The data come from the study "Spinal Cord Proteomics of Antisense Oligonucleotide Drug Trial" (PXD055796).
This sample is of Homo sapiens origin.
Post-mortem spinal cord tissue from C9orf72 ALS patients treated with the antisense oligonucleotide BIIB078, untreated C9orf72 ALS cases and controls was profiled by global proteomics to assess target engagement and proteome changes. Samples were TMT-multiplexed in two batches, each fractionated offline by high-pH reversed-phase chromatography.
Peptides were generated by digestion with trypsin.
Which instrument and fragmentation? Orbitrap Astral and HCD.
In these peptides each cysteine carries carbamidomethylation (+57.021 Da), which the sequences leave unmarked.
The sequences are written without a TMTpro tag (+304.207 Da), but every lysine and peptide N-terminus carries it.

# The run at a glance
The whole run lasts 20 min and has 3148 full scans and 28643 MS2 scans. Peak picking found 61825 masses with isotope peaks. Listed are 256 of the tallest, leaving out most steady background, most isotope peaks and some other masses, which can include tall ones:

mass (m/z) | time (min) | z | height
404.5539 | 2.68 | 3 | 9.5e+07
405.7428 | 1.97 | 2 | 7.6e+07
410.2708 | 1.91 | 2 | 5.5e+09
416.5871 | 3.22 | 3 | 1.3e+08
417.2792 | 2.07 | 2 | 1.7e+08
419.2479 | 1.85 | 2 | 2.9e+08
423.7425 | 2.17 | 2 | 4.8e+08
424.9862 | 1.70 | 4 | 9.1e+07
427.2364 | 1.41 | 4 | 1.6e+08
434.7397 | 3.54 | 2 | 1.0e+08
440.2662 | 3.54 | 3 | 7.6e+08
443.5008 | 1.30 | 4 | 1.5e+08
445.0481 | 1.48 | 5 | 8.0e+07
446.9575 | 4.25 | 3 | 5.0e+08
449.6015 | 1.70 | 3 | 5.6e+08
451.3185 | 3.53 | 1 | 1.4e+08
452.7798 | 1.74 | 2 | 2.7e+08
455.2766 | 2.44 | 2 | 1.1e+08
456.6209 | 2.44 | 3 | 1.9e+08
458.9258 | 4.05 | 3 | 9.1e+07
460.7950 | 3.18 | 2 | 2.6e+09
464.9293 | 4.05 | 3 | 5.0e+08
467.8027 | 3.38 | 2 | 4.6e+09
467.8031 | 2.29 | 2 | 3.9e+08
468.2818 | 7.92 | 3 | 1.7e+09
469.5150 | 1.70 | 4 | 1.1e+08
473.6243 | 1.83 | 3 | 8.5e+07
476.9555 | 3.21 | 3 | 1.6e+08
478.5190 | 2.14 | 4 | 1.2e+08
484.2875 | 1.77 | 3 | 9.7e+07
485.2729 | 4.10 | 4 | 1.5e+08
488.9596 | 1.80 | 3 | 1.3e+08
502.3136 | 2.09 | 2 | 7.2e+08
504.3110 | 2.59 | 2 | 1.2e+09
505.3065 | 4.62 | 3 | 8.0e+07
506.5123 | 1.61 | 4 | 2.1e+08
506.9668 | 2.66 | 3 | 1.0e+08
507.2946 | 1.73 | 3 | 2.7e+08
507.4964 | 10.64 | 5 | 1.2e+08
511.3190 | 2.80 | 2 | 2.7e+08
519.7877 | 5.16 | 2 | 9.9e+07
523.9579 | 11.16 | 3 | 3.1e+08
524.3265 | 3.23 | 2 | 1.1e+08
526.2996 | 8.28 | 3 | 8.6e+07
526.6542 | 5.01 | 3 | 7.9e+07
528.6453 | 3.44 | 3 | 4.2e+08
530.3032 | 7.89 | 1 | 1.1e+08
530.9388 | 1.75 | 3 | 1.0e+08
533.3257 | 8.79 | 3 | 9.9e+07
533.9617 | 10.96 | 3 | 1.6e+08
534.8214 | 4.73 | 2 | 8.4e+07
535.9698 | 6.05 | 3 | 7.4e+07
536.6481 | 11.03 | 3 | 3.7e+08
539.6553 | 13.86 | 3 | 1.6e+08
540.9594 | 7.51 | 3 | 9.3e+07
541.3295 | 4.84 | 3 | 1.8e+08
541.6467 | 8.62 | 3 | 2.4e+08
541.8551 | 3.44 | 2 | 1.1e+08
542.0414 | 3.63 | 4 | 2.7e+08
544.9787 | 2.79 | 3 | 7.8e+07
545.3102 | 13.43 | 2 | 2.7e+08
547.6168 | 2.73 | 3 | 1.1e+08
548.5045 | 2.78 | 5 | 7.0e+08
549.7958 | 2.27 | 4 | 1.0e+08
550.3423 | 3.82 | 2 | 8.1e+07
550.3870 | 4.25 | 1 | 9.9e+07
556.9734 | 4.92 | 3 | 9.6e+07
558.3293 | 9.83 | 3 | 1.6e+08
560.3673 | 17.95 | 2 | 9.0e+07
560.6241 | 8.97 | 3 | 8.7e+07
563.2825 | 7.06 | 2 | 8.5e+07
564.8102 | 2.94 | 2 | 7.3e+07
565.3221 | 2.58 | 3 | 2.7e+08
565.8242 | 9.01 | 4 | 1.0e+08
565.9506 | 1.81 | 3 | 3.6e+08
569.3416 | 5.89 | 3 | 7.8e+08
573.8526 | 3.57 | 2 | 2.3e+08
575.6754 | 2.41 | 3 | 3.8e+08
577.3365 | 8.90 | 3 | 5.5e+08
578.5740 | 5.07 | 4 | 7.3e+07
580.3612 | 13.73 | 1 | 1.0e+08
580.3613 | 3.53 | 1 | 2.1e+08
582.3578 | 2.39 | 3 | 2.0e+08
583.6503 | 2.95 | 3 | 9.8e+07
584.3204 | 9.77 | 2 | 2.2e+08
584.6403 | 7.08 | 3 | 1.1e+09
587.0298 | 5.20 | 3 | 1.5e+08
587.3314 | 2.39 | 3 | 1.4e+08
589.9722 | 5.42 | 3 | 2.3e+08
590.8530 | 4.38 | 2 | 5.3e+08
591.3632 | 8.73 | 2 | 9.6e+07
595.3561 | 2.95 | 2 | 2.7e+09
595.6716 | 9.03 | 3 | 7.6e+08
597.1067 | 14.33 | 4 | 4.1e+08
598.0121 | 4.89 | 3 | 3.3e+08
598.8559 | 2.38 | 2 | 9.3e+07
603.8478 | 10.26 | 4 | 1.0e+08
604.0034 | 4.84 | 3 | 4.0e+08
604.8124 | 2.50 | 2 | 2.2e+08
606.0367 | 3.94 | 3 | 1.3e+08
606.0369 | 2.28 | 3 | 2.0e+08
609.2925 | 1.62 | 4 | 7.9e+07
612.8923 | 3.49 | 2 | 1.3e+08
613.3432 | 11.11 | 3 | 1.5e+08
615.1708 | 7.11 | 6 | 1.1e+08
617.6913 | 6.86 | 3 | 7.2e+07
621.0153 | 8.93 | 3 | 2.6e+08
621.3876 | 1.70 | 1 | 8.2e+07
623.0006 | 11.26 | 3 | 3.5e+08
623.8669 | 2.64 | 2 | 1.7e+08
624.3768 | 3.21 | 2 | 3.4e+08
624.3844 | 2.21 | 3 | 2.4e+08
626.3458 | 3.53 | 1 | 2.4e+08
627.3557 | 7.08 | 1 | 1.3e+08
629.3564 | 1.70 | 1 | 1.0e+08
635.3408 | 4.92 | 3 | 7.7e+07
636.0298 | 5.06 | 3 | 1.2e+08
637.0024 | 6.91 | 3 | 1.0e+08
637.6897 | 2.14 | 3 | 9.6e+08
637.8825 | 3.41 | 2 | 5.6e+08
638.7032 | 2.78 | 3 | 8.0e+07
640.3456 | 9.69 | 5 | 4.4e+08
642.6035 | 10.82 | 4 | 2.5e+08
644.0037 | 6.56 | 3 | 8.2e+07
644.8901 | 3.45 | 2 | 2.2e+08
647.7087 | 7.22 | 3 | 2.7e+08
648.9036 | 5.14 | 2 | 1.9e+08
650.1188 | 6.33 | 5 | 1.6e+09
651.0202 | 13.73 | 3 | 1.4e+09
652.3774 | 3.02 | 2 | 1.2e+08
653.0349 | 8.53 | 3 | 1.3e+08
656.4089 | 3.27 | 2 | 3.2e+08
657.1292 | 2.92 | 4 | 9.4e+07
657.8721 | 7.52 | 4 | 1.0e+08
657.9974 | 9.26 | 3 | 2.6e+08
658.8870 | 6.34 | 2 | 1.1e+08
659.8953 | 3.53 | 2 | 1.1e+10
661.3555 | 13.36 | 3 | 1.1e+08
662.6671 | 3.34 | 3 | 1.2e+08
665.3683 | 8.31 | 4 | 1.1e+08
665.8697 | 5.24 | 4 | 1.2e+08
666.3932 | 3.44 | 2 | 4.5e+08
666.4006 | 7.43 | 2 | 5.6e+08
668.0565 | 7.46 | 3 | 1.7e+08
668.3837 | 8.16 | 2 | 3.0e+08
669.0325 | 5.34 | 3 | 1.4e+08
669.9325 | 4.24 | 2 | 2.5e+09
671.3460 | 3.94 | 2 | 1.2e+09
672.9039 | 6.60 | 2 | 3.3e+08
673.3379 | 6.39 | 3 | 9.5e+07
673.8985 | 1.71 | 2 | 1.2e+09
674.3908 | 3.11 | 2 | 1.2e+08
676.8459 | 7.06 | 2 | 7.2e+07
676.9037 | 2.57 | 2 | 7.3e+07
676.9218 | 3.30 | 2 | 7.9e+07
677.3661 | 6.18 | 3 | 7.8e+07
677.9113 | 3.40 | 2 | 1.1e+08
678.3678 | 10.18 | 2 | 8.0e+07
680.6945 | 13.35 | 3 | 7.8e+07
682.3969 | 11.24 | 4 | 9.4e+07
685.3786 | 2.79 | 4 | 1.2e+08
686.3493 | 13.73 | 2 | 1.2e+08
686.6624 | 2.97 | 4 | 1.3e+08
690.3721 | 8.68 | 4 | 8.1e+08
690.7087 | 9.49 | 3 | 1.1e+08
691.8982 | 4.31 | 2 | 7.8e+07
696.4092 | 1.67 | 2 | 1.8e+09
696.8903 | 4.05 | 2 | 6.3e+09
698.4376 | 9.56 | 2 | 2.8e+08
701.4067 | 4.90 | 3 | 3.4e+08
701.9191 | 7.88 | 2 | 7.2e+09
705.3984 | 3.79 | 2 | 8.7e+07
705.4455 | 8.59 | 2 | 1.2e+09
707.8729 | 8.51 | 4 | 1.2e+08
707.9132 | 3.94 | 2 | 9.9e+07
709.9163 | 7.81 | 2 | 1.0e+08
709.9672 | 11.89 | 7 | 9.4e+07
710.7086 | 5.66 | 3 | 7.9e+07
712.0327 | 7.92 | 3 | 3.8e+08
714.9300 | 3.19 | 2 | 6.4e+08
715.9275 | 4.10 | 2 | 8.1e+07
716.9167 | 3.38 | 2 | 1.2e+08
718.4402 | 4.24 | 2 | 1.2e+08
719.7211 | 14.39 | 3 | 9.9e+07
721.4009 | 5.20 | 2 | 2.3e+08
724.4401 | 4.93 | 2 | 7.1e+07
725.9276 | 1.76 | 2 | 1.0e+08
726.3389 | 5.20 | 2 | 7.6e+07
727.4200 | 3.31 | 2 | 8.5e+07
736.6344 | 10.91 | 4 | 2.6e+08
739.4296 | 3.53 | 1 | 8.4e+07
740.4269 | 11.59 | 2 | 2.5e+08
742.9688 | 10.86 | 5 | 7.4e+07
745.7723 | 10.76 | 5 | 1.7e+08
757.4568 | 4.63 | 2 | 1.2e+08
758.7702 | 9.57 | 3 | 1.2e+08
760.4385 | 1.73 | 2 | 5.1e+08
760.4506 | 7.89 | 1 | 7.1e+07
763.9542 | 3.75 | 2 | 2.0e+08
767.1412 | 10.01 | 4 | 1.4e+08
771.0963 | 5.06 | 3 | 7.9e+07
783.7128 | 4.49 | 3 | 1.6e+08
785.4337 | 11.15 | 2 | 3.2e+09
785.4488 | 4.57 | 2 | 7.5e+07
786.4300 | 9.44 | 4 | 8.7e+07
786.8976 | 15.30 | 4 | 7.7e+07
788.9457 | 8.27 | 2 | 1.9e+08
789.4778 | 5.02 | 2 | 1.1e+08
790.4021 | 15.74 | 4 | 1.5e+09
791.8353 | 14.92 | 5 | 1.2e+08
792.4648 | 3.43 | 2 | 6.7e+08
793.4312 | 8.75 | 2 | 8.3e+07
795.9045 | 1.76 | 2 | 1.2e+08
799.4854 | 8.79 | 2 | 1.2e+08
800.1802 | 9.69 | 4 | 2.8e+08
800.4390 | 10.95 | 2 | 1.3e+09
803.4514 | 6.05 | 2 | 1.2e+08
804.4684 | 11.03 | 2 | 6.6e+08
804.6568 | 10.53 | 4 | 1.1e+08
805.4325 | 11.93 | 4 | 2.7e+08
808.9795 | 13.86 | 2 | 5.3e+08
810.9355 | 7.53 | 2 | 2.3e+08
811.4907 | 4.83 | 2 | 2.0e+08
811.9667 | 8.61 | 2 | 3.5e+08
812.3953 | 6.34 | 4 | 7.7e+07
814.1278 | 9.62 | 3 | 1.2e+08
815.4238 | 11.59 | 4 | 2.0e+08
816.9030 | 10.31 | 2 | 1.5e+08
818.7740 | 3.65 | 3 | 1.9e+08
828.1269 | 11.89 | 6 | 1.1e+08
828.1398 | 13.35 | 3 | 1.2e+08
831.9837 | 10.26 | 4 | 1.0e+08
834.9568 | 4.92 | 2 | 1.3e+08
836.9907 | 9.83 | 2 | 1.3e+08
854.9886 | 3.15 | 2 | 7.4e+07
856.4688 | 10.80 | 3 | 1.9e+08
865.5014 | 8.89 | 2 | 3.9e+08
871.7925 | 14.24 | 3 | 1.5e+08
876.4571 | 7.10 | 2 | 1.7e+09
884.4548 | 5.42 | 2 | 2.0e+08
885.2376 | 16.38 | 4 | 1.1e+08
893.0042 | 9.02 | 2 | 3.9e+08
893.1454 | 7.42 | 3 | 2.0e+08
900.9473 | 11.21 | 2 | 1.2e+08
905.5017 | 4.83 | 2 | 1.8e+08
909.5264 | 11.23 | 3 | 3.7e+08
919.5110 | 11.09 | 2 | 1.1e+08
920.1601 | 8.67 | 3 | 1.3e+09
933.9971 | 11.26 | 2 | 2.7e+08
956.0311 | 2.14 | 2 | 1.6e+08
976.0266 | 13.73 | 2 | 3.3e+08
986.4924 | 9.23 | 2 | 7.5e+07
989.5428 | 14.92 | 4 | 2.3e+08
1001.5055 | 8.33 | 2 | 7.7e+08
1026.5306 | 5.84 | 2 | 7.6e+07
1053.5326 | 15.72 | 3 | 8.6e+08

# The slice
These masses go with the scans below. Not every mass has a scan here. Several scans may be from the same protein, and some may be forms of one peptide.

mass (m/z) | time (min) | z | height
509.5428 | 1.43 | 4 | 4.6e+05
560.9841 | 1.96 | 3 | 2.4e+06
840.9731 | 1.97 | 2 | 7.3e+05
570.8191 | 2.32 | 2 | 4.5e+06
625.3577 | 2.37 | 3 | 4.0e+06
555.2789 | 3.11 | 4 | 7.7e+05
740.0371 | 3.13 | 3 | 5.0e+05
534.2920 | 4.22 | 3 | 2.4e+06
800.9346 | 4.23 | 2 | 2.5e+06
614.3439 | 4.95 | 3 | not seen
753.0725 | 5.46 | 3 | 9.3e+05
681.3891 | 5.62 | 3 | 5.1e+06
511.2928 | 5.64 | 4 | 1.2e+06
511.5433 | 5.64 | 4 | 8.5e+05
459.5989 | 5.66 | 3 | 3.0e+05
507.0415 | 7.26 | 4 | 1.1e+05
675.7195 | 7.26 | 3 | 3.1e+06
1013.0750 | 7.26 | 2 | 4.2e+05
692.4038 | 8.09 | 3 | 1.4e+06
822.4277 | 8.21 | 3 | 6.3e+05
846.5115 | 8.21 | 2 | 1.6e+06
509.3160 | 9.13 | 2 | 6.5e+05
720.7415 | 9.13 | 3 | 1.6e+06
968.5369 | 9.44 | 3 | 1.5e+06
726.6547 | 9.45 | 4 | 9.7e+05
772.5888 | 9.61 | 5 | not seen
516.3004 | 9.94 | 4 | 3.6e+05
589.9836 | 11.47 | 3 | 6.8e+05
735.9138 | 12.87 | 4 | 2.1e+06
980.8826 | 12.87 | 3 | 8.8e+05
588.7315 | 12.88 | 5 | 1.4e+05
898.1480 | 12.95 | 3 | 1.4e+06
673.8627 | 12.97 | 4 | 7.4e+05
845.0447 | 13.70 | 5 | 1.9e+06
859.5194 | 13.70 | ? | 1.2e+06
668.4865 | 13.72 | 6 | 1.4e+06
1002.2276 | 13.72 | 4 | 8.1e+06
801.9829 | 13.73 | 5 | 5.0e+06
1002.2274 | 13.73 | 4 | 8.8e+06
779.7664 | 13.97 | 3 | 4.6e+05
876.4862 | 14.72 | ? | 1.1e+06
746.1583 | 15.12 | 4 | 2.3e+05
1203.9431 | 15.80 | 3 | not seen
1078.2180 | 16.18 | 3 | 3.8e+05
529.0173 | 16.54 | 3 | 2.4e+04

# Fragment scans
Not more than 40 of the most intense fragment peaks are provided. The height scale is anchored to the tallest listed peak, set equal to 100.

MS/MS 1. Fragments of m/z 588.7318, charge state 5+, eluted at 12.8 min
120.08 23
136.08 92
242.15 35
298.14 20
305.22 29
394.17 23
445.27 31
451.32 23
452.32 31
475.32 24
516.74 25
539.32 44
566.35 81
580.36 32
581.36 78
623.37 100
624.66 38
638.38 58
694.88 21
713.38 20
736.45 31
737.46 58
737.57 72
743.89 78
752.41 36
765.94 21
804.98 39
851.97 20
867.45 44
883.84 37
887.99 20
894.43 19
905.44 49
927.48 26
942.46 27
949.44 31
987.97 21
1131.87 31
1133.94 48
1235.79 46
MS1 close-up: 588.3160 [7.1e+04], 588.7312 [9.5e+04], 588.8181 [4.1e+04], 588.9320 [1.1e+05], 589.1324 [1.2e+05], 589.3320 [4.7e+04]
What it could be:
- GIYVTRVSEGGPAEIAGLQ(deam)IGDK | medium
- GIYVTRVSEGGPAEIAGLQIGDK via the M+1 peak | very low
The 1 Da shift has two readings: isotope or deamidation.
Identified fragments, assuming the first:
451.32  y1
566.35  y2
623.37  y3
736.45  y4
475.32  b2
638.38  b3
752.41  b12-NH3(2+)
242.15  int IAG
298.14  int PAE
136.08  immonium Y
305.22  intact tag

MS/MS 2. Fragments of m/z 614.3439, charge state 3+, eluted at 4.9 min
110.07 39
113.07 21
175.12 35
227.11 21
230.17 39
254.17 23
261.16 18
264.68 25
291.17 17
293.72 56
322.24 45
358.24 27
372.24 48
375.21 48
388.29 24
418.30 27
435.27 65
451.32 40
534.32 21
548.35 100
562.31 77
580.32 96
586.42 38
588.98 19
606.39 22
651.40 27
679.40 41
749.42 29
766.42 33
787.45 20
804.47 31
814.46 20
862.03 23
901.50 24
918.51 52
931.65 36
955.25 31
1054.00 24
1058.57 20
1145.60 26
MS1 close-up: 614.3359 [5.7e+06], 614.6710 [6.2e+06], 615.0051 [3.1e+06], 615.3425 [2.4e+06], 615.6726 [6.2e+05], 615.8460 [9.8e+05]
What it could be:
- STSVSRN(deam)QQIFLR | fairly high
Identified fragments:
175.12  y1
435.27  y3
548.35  y4
804.47  y6
580.32  b3
679.40  b4
766.42  b5
787.45  y6-NH3
1058.57  y8-NH3
1145.60  y9-NH3
562.31  b3-H2O
651.40  a4

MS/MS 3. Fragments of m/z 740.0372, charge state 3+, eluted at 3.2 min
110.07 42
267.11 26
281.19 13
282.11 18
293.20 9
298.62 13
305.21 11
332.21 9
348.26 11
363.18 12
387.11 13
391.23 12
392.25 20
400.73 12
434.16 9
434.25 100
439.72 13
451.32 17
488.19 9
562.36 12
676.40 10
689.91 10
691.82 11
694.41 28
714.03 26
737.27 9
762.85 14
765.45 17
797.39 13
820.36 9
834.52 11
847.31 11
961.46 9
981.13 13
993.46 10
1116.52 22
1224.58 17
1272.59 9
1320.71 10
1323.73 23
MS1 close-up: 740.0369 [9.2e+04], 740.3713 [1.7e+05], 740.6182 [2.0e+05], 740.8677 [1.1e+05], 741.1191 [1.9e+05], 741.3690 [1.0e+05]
What it could be:
- HGYFCFHEAADQK | high
Identified fragments:
451.32  y1
694.41  y3
765.45  y4
1116.52  b6
691.82  b8(2+)
762.85  b10(2+)
820.36  b11(2+)
562.36  y2-NH3
676.40  y3-H2O
110.07  immonium H
305.21  intact tag

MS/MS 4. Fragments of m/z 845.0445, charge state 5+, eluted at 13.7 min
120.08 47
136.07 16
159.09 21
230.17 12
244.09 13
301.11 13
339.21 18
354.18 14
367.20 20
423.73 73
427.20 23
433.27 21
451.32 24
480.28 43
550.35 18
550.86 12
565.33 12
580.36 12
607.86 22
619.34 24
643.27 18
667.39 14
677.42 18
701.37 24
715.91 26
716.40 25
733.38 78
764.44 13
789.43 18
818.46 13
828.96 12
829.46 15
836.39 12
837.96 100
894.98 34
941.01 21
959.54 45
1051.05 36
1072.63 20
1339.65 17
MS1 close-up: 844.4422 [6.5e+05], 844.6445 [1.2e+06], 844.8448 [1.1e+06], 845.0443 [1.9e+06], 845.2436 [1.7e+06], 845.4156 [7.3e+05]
What it could be:
- QGENLILGFSIGGGIDQDPSQNPFSEDKTDK via the M+2 peak | fairly high
Identified fragments:
451.32  y1
667.39  y3
550.35  y4(2+)
607.86  y5(2+)
715.91  y7(2+)
789.43  y8(2+)
837.96  y9(2+)
894.98  y10(2+)
1051.05  y13(2+)
433.27  b1
619.34  b3
733.38  b4
959.54  b6
1072.63  b7
828.96  y9-H2O(2+)
829.46  y9-NH3(2+)
244.09  int EN
301.11  int GEN
427.20  int PSQN
120.08  immonium F

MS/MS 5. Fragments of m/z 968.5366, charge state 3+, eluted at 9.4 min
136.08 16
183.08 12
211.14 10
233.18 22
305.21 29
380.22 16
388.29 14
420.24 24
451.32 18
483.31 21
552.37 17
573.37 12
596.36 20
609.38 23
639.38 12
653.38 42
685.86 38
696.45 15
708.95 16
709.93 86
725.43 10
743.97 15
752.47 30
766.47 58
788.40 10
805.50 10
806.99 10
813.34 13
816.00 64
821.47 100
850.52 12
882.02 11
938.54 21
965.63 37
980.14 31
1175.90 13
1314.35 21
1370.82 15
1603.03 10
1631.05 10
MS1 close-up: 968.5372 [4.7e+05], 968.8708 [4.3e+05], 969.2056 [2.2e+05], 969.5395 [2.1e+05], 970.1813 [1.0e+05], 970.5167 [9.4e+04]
What it could be:
- DIKPENLLVCEYPDGTK | high
Identified fragments:
451.32  y1
552.37  y2
609.38  y3
821.47  y5
420.24  b1
965.63  b3
483.31  b3(2+)
596.36  b5(2+)
653.38  b6(2+)
709.93  b7(2+)
766.47  b8(2+)
816.00  b9(2+)
806.99  b9-H2O(2+)
136.08  immonium Y
305.21  intact tag

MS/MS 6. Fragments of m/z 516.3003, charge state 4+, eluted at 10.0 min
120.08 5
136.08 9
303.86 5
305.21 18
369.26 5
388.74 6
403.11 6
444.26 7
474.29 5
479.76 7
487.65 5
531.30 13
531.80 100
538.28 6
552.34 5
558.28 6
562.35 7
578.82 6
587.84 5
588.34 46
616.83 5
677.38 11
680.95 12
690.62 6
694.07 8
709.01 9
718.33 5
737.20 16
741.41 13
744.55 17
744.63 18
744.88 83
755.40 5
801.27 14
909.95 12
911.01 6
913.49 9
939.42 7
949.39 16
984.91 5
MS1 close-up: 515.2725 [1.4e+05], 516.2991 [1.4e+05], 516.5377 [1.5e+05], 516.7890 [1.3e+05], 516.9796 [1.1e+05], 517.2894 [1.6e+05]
What it could be:
- RFPLEDIPLDE(-h2o)K | very low
- RFPLEDIPLD(-h2o)EK | very low
The site of the modification is ambiguous.
Identified fragments, assuming the first:
562.35  y2
677.38  y3
444.26  y5(2+)
474.29  b5(2+)
531.80  b6(2+)
588.34  b7(2+)
120.08  immonium F
305.21  intact tag

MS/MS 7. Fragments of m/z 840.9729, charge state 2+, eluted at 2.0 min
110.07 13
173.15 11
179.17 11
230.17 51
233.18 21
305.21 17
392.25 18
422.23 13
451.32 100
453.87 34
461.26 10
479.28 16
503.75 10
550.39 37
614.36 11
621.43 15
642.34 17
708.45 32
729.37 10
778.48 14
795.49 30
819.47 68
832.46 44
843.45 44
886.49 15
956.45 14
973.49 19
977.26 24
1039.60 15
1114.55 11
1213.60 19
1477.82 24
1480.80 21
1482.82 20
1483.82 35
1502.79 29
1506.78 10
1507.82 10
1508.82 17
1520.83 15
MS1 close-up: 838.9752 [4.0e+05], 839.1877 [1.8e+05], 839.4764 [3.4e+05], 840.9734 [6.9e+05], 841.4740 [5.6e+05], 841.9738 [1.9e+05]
What it could be:
- SSYSR(cit)SSAVK | fairly high
Identified fragments:
451.32  y1
550.39  y2
621.43  y3
708.45  y4
795.49  y5
1039.60  y7
392.25  b1
479.28  b2
642.34  b3
729.37  b4
973.49  b6
461.26  b2-H2O
956.45  b6-NH3
1114.55  b8-NH3
1213.60  b9-NH3
832.46  parent-NH3(2+)
305.21  intact tag

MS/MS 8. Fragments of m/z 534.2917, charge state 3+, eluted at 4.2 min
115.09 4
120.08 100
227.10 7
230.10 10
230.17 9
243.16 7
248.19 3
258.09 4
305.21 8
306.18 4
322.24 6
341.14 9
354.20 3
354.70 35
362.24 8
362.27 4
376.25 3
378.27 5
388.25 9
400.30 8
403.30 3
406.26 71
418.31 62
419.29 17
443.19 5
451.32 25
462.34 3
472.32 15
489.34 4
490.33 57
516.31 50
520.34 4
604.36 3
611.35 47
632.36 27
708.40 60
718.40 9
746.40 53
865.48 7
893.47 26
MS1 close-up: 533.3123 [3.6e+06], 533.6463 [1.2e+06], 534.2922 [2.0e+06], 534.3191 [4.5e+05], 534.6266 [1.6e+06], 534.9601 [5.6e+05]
What it could be:
- TPENFPCK | high
Identified fragments:
451.32  y1
611.35  y2
306.18  y2(2+)
708.40  y3
354.70  y3(2+)
406.26  b1
632.36  b3
746.40  b4
893.47  b5
378.27  a1
604.36  a3
718.40  a4
865.48  a5
227.10  int PE
230.10  int PC-CO
258.09  int PC
341.14  int PEN
120.08  immonium F
305.21  intact tag

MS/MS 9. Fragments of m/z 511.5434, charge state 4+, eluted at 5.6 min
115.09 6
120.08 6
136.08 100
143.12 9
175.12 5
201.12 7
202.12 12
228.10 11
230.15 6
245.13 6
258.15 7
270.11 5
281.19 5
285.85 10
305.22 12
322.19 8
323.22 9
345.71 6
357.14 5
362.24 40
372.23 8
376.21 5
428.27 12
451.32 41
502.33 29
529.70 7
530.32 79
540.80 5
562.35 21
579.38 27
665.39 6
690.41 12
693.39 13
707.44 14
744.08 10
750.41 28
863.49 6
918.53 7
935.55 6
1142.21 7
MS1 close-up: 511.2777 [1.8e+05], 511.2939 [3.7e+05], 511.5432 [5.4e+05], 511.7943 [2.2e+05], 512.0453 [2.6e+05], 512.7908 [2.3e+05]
What it could be:
- GPAYGLSREVQQK via the M+2 peak | low
- GPAYGLSREVQ(deam)QK via the M+1 peak | low
The 1 Da shift has two readings: isotope or deamidation.
Identified fragments, assuming the first:
451.32  y1
579.38  y2
707.44  y3
935.55  y5
362.24  b1
530.32  b3
693.39  b4
750.41  b5
863.49  b6
562.35  y2-NH3
690.41  y3-NH3
345.71  y3-NH3(2+)
918.53  y5-NH3
502.33  a3
665.39  a4
201.12  int LS
258.15  int GLS
136.08  immonium Y
305.22  intact tag

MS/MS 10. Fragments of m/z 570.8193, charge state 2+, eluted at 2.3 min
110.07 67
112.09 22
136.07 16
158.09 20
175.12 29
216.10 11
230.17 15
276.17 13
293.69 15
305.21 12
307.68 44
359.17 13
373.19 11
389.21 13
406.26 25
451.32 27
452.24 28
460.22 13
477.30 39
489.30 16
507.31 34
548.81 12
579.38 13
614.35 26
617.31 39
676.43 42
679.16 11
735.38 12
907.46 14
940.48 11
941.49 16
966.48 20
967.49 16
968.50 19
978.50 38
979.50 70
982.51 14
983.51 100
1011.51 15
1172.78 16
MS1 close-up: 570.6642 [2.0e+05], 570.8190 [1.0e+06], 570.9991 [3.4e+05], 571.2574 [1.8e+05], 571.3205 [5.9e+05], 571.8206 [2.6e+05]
What it could be:
- TTPFNTR | fairly high
Identified fragments:
175.12  y1
276.17  y2
735.38  y6
406.26  b1
507.31  b2
158.09  y1-NH3
373.19  y3-NH3
617.31  y5-NH3
489.30  b2-H2O
359.17  int PFN
460.22  int TPFN
112.09  immonium R-NH3
305.21  intact tag

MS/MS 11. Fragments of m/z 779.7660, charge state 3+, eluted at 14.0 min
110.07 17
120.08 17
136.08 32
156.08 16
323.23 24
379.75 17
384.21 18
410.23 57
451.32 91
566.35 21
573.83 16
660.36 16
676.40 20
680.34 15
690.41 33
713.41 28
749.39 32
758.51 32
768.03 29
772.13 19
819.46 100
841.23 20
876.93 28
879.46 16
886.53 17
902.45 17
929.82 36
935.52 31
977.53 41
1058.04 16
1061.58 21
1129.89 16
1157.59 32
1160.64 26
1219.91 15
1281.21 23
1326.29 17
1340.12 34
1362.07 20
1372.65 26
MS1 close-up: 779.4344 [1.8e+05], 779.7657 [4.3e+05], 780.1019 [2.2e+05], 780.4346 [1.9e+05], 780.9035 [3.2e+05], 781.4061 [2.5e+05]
What it could be:
- SIGQEIEVSLYTFDK | high
Identified fragments:
451.32  y1
566.35  y2
713.41  y3
977.53  y5
690.41  b4
819.46  b5
1061.58  b7
1160.64  b8
879.46  y12-H2O(2+)
120.08  immonium F
136.08  immonium Y

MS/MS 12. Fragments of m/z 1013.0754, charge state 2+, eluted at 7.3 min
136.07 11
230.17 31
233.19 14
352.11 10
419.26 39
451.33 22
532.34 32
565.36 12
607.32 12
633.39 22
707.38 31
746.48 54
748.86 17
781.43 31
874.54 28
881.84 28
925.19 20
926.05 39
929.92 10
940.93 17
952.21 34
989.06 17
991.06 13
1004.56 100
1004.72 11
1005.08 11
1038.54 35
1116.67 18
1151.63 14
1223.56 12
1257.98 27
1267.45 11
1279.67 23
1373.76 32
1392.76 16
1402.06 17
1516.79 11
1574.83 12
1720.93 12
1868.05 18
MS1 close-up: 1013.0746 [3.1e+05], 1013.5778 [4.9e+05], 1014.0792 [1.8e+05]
What it could be:
- NLTLQLEQESNK | high
Identified fragments:
451.33  y1
565.36  y2
781.43  y4
1038.54  y6
1151.63  y7
1279.67  y8
1392.76  y9
419.26  b1
532.34  b2
633.39  b3
746.48  b4
874.54  b5
1116.67  b7
1373.76  b9
1574.83  b11
1004.56  parent-NH3(2+)

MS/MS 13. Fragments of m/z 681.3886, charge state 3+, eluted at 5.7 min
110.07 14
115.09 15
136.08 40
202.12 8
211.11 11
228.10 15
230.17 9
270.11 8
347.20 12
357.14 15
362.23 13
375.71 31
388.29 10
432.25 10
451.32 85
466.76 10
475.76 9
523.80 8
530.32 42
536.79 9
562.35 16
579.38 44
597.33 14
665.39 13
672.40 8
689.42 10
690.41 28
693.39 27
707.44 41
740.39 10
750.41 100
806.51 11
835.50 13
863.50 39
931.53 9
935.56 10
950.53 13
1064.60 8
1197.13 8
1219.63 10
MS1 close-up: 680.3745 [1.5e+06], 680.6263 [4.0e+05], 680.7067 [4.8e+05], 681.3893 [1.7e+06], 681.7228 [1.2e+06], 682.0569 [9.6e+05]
What it could be:
- GPAYGLSREVQQK via the M+1 peak | fairly high
Identified fragments:
451.32  y1
579.38  y2
707.44  y3
806.51  y4
935.56  y5
362.23  b1
530.32  b3
693.39  b4
750.41  b5
863.50  b6
950.53  b7
562.35  y2-NH3
689.42  y3-H2O
690.41  y3-NH3
665.39  a4
835.50  a6
136.08  immonium Y

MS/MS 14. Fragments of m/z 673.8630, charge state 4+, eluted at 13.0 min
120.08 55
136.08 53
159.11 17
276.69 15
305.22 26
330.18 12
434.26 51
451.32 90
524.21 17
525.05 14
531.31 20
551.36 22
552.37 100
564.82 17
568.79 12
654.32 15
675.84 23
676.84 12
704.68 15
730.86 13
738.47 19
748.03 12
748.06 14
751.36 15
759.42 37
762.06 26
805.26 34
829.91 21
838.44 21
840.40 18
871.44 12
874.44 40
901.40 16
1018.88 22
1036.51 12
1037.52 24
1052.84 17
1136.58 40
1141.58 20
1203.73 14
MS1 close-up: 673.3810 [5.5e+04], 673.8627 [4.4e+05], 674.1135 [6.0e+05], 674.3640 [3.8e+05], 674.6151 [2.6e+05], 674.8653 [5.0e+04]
What it could be:
- EPLDDYVNTQGASLFSVTK | high
Identified fragments:
451.32  y1
552.37  y2
276.69  y2(2+)
738.47  y4
434.26  b1
531.31  b2
759.42  b4
874.44  b5
1037.52  b6
1136.58  b7
120.08  immonium F
136.08  immonium Y
305.22  intact tag

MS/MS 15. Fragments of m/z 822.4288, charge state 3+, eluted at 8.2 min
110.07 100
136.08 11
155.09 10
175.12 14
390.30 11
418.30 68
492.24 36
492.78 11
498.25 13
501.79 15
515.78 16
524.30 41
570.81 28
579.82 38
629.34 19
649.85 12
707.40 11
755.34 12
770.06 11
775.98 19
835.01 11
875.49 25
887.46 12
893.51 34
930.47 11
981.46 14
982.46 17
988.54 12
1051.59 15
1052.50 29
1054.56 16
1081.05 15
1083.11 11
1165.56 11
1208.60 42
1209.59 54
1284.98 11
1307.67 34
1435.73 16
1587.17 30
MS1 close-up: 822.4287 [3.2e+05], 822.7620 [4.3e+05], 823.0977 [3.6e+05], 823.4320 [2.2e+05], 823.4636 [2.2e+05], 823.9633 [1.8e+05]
What it could be:
- LPGYASHQVGVAGAVFDESTR | fairly high
Identified fragments:
175.12  y1
492.24  y4
981.46  y9
1052.50  y10
1208.60  y12
1307.67  y13
1435.73  y14
418.30  b1
893.51  b6
515.78  b7(2+)
579.82  b8(2+)
629.34  b9(2+)
707.40  b11(2+)
875.49  b6-H2O
570.81  b8-H2O(2+)
390.30  a1
110.07  immonium H
136.08  immonium Y
982.46  y9 M+1
1209.59  y12 M+1

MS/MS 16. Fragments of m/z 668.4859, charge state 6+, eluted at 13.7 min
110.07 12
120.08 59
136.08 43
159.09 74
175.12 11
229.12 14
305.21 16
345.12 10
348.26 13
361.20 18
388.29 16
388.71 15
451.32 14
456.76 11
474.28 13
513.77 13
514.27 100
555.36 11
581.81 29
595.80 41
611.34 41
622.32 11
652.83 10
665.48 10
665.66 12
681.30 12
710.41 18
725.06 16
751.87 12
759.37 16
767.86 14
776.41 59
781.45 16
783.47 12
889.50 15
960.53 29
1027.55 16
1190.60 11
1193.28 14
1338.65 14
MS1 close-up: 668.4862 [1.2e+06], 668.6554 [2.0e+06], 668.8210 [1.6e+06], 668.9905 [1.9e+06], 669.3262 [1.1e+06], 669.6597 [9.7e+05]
What it could be:
- LHLDEDYPCSLVGNWNTWYGEQDQAVHLWR | fairly high
Identified fragments:
175.12  y1
361.20  y2
474.28  y3
611.34  y4
710.41  y5
781.45  y6
1338.65  y11
555.36  b2
783.47  b4
456.76  b5(2+)
1027.55  b6
514.27  b6(2+)
1190.60  b7
595.80  b7(2+)
767.86  b10(2+)
665.48  parent-H2O(6+)
229.12  int LD
345.12  int PCS
110.07  immonium H
136.08  immonium Y
159.09  immonium W
305.21  intact tag

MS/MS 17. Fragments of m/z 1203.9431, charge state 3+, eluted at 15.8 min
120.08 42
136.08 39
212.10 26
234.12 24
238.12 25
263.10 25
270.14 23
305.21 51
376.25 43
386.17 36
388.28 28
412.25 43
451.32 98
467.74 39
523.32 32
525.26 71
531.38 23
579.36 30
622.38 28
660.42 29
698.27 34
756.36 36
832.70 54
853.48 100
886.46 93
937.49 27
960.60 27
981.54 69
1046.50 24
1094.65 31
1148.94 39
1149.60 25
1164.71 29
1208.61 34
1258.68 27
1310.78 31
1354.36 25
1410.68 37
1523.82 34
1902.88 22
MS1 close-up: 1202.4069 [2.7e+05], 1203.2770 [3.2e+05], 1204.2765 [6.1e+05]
What it could be:
- AFTFDYVFDIDSQQEQIYIQCIEK via the M+1 peak | fairly high
Identified fragments:
451.32  y1
853.48  y4
981.54  y5
376.25  b1
523.32  b2
886.46  b5
1410.68  b9
386.17  int QQE
120.08  immonium F
136.08  immonium Y
305.21  intact tag

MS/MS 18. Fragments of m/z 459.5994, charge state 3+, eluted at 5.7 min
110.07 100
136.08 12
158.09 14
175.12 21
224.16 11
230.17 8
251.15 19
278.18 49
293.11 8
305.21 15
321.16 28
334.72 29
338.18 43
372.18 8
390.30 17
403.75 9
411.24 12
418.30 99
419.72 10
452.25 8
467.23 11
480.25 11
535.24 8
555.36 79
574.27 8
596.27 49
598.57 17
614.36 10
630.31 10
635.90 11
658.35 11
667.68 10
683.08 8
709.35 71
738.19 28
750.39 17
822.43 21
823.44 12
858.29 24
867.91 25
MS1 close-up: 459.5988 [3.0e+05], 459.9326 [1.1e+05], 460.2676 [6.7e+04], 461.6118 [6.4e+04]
What it could be:
- LHLLEEYR | high
Identified fragments:
175.12  y1
338.18  y2
467.23  y3
596.27  y4
709.35  y5
822.43  y6
480.25  y7(2+)
418.30  b1
555.36  b2
278.18  b2(2+)
334.72  b3(2+)
158.09  y1-NH3
321.16  y2-NH3
390.30  a1
251.15  int HL
293.11  int EY
372.18  int LEE
535.24  int LEEY
110.07  immonium H
136.08  immonium Y
305.21  intact tag

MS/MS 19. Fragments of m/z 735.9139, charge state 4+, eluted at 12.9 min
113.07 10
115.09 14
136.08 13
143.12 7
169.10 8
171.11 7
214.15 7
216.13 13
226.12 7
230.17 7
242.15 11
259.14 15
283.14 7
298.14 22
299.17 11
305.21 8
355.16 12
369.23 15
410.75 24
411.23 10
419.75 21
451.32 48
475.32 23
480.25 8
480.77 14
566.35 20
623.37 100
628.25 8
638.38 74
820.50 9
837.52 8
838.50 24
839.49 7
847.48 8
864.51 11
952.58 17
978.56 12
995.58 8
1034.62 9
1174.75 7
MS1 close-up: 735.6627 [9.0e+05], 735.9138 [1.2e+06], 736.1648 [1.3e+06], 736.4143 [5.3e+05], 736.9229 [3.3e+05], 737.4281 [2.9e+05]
What it could be:
- GIYVTRVSEGGPAEIAGLQIGDK via the M+2 peak | fairly high
Identified fragments:
451.32  y1
566.35  y2
623.37  y3
864.51  y5
1034.62  y7
475.32  b2
638.38  b3
838.50  b5
847.48  y5-NH3
143.12  int GL-CO
169.10  int PA
171.11  int GL
214.15  int LQ-CO
226.12  int GPA
242.15  int LQ
283.14  int GGPA
298.14  int PAE
299.17  int GLQ
355.16  int GPAE
136.08  immonium Y
305.21  intact tag

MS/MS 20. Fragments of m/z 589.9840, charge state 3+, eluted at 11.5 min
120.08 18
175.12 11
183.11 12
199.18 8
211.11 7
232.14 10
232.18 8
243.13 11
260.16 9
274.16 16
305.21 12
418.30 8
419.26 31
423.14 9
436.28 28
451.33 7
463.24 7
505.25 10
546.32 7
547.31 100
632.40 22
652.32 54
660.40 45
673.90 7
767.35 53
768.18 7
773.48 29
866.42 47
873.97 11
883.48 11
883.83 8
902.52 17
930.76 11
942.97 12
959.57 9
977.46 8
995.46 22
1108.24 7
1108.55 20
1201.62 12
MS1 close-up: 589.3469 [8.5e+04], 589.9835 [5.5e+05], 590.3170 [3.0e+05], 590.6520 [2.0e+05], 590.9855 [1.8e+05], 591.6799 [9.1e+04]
What it could be:
- NQLLEVDFCIGR | high
Identified fragments:
175.12  y1
232.14  y2
505.25  y4
652.32  y5
767.35  y6
866.42  y7
995.46  y8
1108.55  y9
419.26  b1
547.31  b2
660.40  b3
773.48  b4
902.52  b5
977.46  y8-H2O
632.40  a3
243.13  int LE
423.14  int DFC
120.08  immonium F
305.21  intact tag

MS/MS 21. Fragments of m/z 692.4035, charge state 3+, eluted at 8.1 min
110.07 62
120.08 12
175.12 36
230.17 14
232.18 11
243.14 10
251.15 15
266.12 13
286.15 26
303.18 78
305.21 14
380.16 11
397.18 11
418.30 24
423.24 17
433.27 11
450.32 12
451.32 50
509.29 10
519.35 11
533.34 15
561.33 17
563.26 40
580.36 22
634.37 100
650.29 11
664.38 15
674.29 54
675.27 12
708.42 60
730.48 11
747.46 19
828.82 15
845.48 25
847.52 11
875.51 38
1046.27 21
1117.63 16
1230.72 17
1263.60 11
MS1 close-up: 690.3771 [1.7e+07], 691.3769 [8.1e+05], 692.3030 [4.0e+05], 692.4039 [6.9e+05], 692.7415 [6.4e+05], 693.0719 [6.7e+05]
What it could be:
- LTDIQIELHQEK | high
Identified fragments:
451.32  y1
580.36  y2
708.42  y3
845.48  y4
423.24  y4(2+)
418.30  b1
519.35  b2
634.37  b3
747.46  b4
875.51  b5
1117.63  b7
1230.72  b8
847.52  a5
251.15  int LH
266.12  int HQ
110.07  immonium H
305.21  intact tag

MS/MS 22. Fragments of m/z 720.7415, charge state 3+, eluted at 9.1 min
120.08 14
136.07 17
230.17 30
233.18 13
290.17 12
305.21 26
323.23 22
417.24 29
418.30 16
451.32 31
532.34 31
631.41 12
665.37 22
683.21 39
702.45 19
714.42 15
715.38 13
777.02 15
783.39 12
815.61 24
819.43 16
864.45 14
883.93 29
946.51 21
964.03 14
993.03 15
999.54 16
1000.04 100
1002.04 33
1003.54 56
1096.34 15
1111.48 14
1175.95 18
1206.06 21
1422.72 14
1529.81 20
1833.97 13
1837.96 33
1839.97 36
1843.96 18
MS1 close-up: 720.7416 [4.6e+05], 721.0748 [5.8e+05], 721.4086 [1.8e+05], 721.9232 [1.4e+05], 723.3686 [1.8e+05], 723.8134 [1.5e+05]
What it could be:
- LNVAEVTQSEIAQK with a sodium ion in place of a proton (+21.982 Da); the site is not settled | low
Identified fragments:
451.32  y1
665.37  y9(2+)
1529.81  y11
418.30  b1
532.34  b2
631.41  b3
702.45  b4
305.21  intact tag

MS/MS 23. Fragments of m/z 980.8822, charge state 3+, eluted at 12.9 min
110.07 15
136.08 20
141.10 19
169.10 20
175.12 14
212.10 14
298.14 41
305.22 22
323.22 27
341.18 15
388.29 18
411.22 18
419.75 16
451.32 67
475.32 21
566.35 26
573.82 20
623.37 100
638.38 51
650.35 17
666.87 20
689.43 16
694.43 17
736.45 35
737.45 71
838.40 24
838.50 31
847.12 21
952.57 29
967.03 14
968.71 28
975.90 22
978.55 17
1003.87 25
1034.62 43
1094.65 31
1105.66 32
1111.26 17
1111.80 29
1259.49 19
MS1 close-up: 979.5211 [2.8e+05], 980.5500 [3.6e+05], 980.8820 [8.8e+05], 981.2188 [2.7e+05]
What it could be:
- GIYVTRVSEGGPAEIAGLQIGDK via the M+2 peak | fairly high
Identified fragments:
451.32  y1
566.35  y2
623.37  y3
736.45  y4
1034.62  y7
1105.66  y8
475.32  b2
638.38  b3
737.45  b4
838.50  b5
141.10  int PA-CO
169.10  int PA
212.10  int GGP
298.14  int PAE
136.08  immonium Y

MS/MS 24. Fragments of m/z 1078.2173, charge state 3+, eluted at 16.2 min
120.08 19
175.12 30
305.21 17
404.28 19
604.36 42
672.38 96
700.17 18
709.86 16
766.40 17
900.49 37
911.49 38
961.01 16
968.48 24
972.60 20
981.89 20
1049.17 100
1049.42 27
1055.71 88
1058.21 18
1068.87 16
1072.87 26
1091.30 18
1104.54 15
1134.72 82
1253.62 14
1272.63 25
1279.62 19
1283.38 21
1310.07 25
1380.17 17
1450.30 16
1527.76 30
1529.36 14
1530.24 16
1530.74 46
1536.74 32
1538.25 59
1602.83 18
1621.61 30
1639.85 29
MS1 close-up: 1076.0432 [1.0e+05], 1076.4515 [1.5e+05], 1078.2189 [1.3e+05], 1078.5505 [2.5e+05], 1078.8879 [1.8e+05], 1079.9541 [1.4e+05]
What it could be:
- VAEFFQGVDVIVNASSVEDIDAGAIGQR + a sodium ion in place of a proton (+21.982 Da) (site open) | low
Identified fragments:
175.12  y1
672.38  y7
900.49  y9
404.28  b1
604.36  b3
120.08  immonium F
305.21  intact tag

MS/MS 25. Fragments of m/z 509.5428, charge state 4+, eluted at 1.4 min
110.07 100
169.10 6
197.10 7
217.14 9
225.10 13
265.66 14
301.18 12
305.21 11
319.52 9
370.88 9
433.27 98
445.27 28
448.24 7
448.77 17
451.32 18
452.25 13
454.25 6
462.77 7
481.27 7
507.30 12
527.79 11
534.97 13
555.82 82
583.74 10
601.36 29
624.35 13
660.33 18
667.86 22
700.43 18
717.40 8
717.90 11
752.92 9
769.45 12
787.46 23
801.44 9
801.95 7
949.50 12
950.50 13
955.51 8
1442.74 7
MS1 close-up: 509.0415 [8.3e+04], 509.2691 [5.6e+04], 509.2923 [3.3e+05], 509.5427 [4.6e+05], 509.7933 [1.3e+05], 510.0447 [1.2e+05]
What it could be:
- QPAVSHPGHRPDK via the M+1 peak | high
Identified fragments:
451.32  y1
319.52  y5(3+)
507.30  y6(2+)
555.82  y7(2+)
370.88  y7(3+)
624.35  y8(2+)
667.86  y9(2+)
717.40  y10(2+)
752.92  y11(2+)
801.44  y12(2+)
433.27  b1
601.36  b3
700.43  b4
787.46  b5
462.77  b6(2+)
769.45  b5-H2O
454.25  b6-NH3(2+)
169.10  int PA
197.10  int SH-CO
225.10  int SH
448.24  int PGHR
110.07  immonium H
305.21  intact tag
717.90  y10(2+) M+1

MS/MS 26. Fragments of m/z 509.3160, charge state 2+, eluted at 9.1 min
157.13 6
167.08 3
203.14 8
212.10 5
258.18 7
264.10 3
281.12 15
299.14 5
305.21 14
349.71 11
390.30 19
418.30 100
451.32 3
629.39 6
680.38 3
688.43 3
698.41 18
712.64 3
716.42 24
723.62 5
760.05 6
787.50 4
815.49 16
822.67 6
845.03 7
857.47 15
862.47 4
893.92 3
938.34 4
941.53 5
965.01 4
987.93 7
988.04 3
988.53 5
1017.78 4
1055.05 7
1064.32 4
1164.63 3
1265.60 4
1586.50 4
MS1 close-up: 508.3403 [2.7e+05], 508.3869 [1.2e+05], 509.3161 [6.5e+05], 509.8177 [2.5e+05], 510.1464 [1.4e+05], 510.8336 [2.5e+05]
What it could be: unassigned

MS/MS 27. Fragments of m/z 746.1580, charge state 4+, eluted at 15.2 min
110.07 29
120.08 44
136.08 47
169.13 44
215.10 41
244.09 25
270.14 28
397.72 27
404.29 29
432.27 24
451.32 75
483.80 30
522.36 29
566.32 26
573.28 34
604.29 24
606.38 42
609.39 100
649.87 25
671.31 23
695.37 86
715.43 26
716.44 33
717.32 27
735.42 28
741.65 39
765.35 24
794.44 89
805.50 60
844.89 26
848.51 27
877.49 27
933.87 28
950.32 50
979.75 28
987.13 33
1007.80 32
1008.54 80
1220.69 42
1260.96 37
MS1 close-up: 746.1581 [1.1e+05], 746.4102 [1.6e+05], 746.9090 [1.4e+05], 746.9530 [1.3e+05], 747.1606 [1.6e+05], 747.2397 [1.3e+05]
What it could be:
- NFEVVDLVDVNTPDLMAPVSAK | fairly high
Identified fragments:
451.32  y1
522.36  y2
609.39  y3
805.50  y5
566.32  b2
695.37  b3
794.44  b4
1008.54  b6
1220.69  b8
741.65  parent-H2O(4+)
215.10  int VD
120.08  immonium F

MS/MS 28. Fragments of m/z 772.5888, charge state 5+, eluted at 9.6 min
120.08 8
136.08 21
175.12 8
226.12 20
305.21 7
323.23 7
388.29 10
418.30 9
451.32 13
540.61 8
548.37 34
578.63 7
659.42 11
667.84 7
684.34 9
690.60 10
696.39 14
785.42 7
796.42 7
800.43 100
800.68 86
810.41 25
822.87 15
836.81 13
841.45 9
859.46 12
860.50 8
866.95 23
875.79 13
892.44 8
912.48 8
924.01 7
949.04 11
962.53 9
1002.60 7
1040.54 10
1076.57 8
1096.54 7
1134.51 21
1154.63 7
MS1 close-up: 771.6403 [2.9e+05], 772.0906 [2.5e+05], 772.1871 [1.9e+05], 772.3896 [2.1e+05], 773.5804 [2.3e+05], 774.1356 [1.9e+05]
What it could be:
- LYDYCDVPQCAAPSFDCGKPQVEPK via the M+2 peak | fairly high
Identified fragments:
451.32  y1
548.37  y2
418.30  b1
696.39  b3
859.46  b4
1134.51  b6
841.45  b4-H2O
226.12  int PQ
120.08  immonium F
136.08  immonium Y
305.21  intact tag

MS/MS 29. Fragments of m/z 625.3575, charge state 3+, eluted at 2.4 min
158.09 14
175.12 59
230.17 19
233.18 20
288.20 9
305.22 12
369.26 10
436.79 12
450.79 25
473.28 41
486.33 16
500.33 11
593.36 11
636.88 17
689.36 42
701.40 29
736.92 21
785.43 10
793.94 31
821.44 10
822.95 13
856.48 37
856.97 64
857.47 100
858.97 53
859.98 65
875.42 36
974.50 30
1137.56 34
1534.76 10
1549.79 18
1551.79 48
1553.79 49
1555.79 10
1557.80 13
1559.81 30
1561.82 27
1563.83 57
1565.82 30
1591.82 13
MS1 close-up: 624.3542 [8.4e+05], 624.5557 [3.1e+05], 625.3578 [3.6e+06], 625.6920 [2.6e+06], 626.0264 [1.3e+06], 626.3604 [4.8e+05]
What it could be:
- KYVGESEANIR | high
Identified fragments:
175.12  y1
288.20  y2
473.28  y4
689.36  y6
875.42  y8
974.50  y9
1137.56  y10
369.26  b1(2+)
450.79  b2(2+)
500.33  b3(2+)
593.36  b5(2+)
636.88  b6(2+)
701.40  b7(2+)
736.92  b8(2+)
793.94  b9(2+)
158.09  y1-NH3
785.43  b9-NH3(2+)
305.22  intact tag

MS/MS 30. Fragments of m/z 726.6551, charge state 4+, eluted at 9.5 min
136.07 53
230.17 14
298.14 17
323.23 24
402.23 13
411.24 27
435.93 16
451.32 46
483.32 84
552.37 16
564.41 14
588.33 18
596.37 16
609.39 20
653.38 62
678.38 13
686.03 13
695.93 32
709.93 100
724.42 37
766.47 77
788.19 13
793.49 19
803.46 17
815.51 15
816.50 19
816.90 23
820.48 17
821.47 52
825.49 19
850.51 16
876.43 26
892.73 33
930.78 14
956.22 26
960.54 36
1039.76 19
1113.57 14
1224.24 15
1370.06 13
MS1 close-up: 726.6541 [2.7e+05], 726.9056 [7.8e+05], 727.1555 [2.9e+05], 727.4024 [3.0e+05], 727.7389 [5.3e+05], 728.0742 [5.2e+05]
Same neutral mass as scan 5, in a different charge state and at about the same time. Recurring here: that scan's b5(2+), b6(2+), b7(2+), b8(2+), y1, y2, y3 and y5.
What it could be:
- DIKPENLLVCEYPDGTK | high
Identified fragments:
451.32  y1
552.37  y2
609.39  y3
724.42  y4
821.47  y5
411.24  y5(2+)
1113.57  y7
483.32  b3(2+)
596.37  b5(2+)
653.38  b6(2+)
709.93  b7(2+)
766.47  b8(2+)
960.54  b11(2+)
803.46  y5-H2O
402.23  y5-H2O(2+)
136.07  immonium Y

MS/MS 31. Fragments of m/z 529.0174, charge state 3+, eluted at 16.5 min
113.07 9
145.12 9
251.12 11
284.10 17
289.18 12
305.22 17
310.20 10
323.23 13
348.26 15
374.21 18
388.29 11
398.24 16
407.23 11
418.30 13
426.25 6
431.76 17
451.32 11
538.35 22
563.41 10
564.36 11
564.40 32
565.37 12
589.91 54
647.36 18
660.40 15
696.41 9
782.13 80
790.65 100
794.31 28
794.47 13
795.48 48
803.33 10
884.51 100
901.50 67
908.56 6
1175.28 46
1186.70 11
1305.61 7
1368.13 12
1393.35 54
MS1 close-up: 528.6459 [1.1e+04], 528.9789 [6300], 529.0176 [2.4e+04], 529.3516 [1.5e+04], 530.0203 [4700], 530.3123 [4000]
What it could be:
- LFMVLLLK | fairly high
Identified fragments:
451.32  y1
564.40  y2
418.30  b1
565.37  b2
696.41  b3
795.48  b4
908.56  b5
305.22  intact tag

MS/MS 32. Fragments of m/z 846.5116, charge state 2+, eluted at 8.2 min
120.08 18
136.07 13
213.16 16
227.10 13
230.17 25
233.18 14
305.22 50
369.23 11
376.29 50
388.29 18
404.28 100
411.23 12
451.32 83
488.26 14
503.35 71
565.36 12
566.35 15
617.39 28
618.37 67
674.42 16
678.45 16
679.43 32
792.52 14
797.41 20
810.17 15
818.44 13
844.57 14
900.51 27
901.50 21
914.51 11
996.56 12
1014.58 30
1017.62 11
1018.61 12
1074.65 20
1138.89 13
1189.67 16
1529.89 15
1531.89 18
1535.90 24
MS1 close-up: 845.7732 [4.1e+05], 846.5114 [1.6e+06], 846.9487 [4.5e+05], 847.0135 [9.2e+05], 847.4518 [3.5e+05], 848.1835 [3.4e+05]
What it could be:
- VVN(deam)GPEILNK | low
- VVNGPEILN(deam)K | very low
The site of the modification is ambiguous.
Identified fragments, assuming the first:
451.32  y1
565.36  y2
678.45  y3
1017.62  y6
1074.65  y7
1189.67  y8
404.28  b1
503.35  b2
618.37  b3
901.50  b6
1014.58  b7
996.56  b7-H2O
376.29  a1
227.10  int PE
305.22  intact tag

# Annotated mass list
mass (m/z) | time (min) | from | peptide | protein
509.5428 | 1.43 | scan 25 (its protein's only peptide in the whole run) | QPAVSHPGHRPDK via the M+1 peak | TJP1 (rests on one peptide)
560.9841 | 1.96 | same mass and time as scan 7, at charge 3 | SSYSR(cit)SSAVK | DCLK2
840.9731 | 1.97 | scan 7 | SSYSR(cit)SSAVK | DCLK2
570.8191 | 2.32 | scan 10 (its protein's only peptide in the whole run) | TTPFNTR | HLA-DMB (rests on one peptide)
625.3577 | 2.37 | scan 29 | KYVGESEANIR | NSF
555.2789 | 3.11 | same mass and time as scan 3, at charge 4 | HGYFCFHEAADQK | NIBAN1
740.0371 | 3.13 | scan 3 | HGYFCFHEAADQK | NIBAN1
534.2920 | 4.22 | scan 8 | TPENFPCK | PLG
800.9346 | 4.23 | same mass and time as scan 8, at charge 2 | TPENFPCK | PLG
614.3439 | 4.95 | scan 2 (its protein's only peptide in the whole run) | STSVSRN(deam)QQIFLR | GRB2 (rests on one peptide)
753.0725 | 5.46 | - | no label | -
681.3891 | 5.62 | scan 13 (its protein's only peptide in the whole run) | GPAYGLSREVQQK via the M+1 peak | TAGLN2 (rests on one peptide)
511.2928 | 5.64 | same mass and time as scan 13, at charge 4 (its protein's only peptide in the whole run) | GPAYGLSREVQQK via the M+1 peak | TAGLN2 (rests on one peptide)
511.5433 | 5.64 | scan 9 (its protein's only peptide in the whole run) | GPAYGLSREVQQK via the M+2 peak (uncertain) | TAGLN2 (rests on one peptide)
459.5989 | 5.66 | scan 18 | LHLLEEYR | DLG1
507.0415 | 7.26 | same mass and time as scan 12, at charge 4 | NLTLQLEQESNK | ROCK1
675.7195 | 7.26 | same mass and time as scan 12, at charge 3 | NLTLQLEQESNK | ROCK1
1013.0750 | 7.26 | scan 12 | NLTLQLEQESNK | ROCK1
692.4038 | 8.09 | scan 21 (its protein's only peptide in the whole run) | LTDIQIELHQEK | JAKMIP2 (rests on one peptide)
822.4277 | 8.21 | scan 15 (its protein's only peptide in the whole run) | LPGYASHQVGVAGAVFDESTR | NUDT6 (rests on one peptide)
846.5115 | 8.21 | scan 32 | VVN(deam)GPEILNK (uncertain) | NSF, if the peptide is right
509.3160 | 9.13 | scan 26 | no label | -
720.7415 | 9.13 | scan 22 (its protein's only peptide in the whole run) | LNVAEVTQSEIAQK with a sodium ion in place of a proton (+21.982 Da) (unlocalised) (only a guess) | PARVA, if the peptide is right (rests on one peptide)
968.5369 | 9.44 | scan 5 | DIKPENLLVCEYPDGTK | DCLK2
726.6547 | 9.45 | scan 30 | DIKPENLLVCEYPDGTK | DCLK2
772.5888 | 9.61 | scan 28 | LYDYCDVPQCAAPSFDCGKPQVEPK via the M+2 peak | PLG
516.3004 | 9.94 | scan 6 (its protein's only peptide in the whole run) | RFPLEDIPLDE(-h2o)K (only a guess) | AGPAT3, if the peptide is right (rests on one peptide)
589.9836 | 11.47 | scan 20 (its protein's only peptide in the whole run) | NQLLEVDFCIGR | COPS7B (rests on one peptide)
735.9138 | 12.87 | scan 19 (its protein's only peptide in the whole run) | GIYVTRVSEGGPAEIAGLQIGDK via the M+2 peak | TAX1BP3 (rests on one peptide)
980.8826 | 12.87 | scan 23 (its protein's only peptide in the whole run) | GIYVTRVSEGGPAEIAGLQIGDK via the M+2 peak | TAX1BP3 (rests on one peptide)
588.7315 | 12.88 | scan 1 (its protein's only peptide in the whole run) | GIYVTRVSEGGPAEIAGLQ(deam)IGDK (uncertain) | TAX1BP3, if the peptide is right (rests on one peptide)
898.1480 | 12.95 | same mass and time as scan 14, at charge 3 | EPLDDYVNTQGASLFSVTK | PLG
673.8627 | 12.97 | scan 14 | EPLDDYVNTQGASLFSVTK | PLG
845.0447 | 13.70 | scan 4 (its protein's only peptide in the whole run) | QGENLILGFSIGGGIDQDPSQNPFSEDKTDK via the M+2 peak | TAX1BP3 (rests on one peptide)
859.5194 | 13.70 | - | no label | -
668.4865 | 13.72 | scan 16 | LHLDEDYPCSLVGNWNTWYGEQDQAVHLWR | NIPSNAP1
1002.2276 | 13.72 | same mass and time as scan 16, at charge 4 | LHLDEDYPCSLVGNWNTWYGEQDQAVHLWR | NIPSNAP1
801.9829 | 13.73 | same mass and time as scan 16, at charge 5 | LHLDEDYPCSLVGNWNTWYGEQDQAVHLWR | NIPSNAP1
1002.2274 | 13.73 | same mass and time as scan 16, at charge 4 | LHLDEDYPCSLVGNWNTWYGEQDQAVHLWR | NIPSNAP1
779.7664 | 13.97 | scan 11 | SIGQEIEVSLYTFDK | NSF
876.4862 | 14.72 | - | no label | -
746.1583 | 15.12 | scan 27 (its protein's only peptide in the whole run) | NFEVVDLVDVNTPDLMAPVSAK | TXNIP (rests on one peptide)
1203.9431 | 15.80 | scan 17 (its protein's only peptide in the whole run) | AFTFDYVFDIDSQQEQIYIQCIEK via the M+1 peak | KIF21A (rests on one peptide)
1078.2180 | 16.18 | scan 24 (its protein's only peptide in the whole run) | VAEFFQGVDVIVNASSVEDIDAGAIGQR with a sodium ion in place of a proton (+21.982 Da) (unlocalised) (only a guess) | DBN1, if the peptide is right (rests on one peptide)
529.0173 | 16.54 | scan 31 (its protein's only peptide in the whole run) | LFMVLLLK | CLIC3 (rests on one peptide)

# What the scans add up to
- Scans 4, 19 and 23: 2 peptides of Tax1-binding protein 3 (TAX1BP3, O14907). These scans cover residues 23-76 of its 124 residues. Scan 1 may belong here too.
- Scans 5, 7 and 30: 2 peptides of Serine/threonine-protein kinase DCLK2 (DCLK2, Q8N568). These scans cover residues 293-302 and 515-531 of its 766 residues.
- Scans 8, 14 and 28: 3 peptides of Plasminogen (PLG, P00747). These scans cover residues 20-38, 310-317 and 551-575 of its 810 residues.
- Scans 11 and 29: 2 peptides of Vesicle-fusing ATPase (NSF, P46459). These scans cover residues 73-87 and 293-303 of its 744 residues. Scan 32 may belong here too.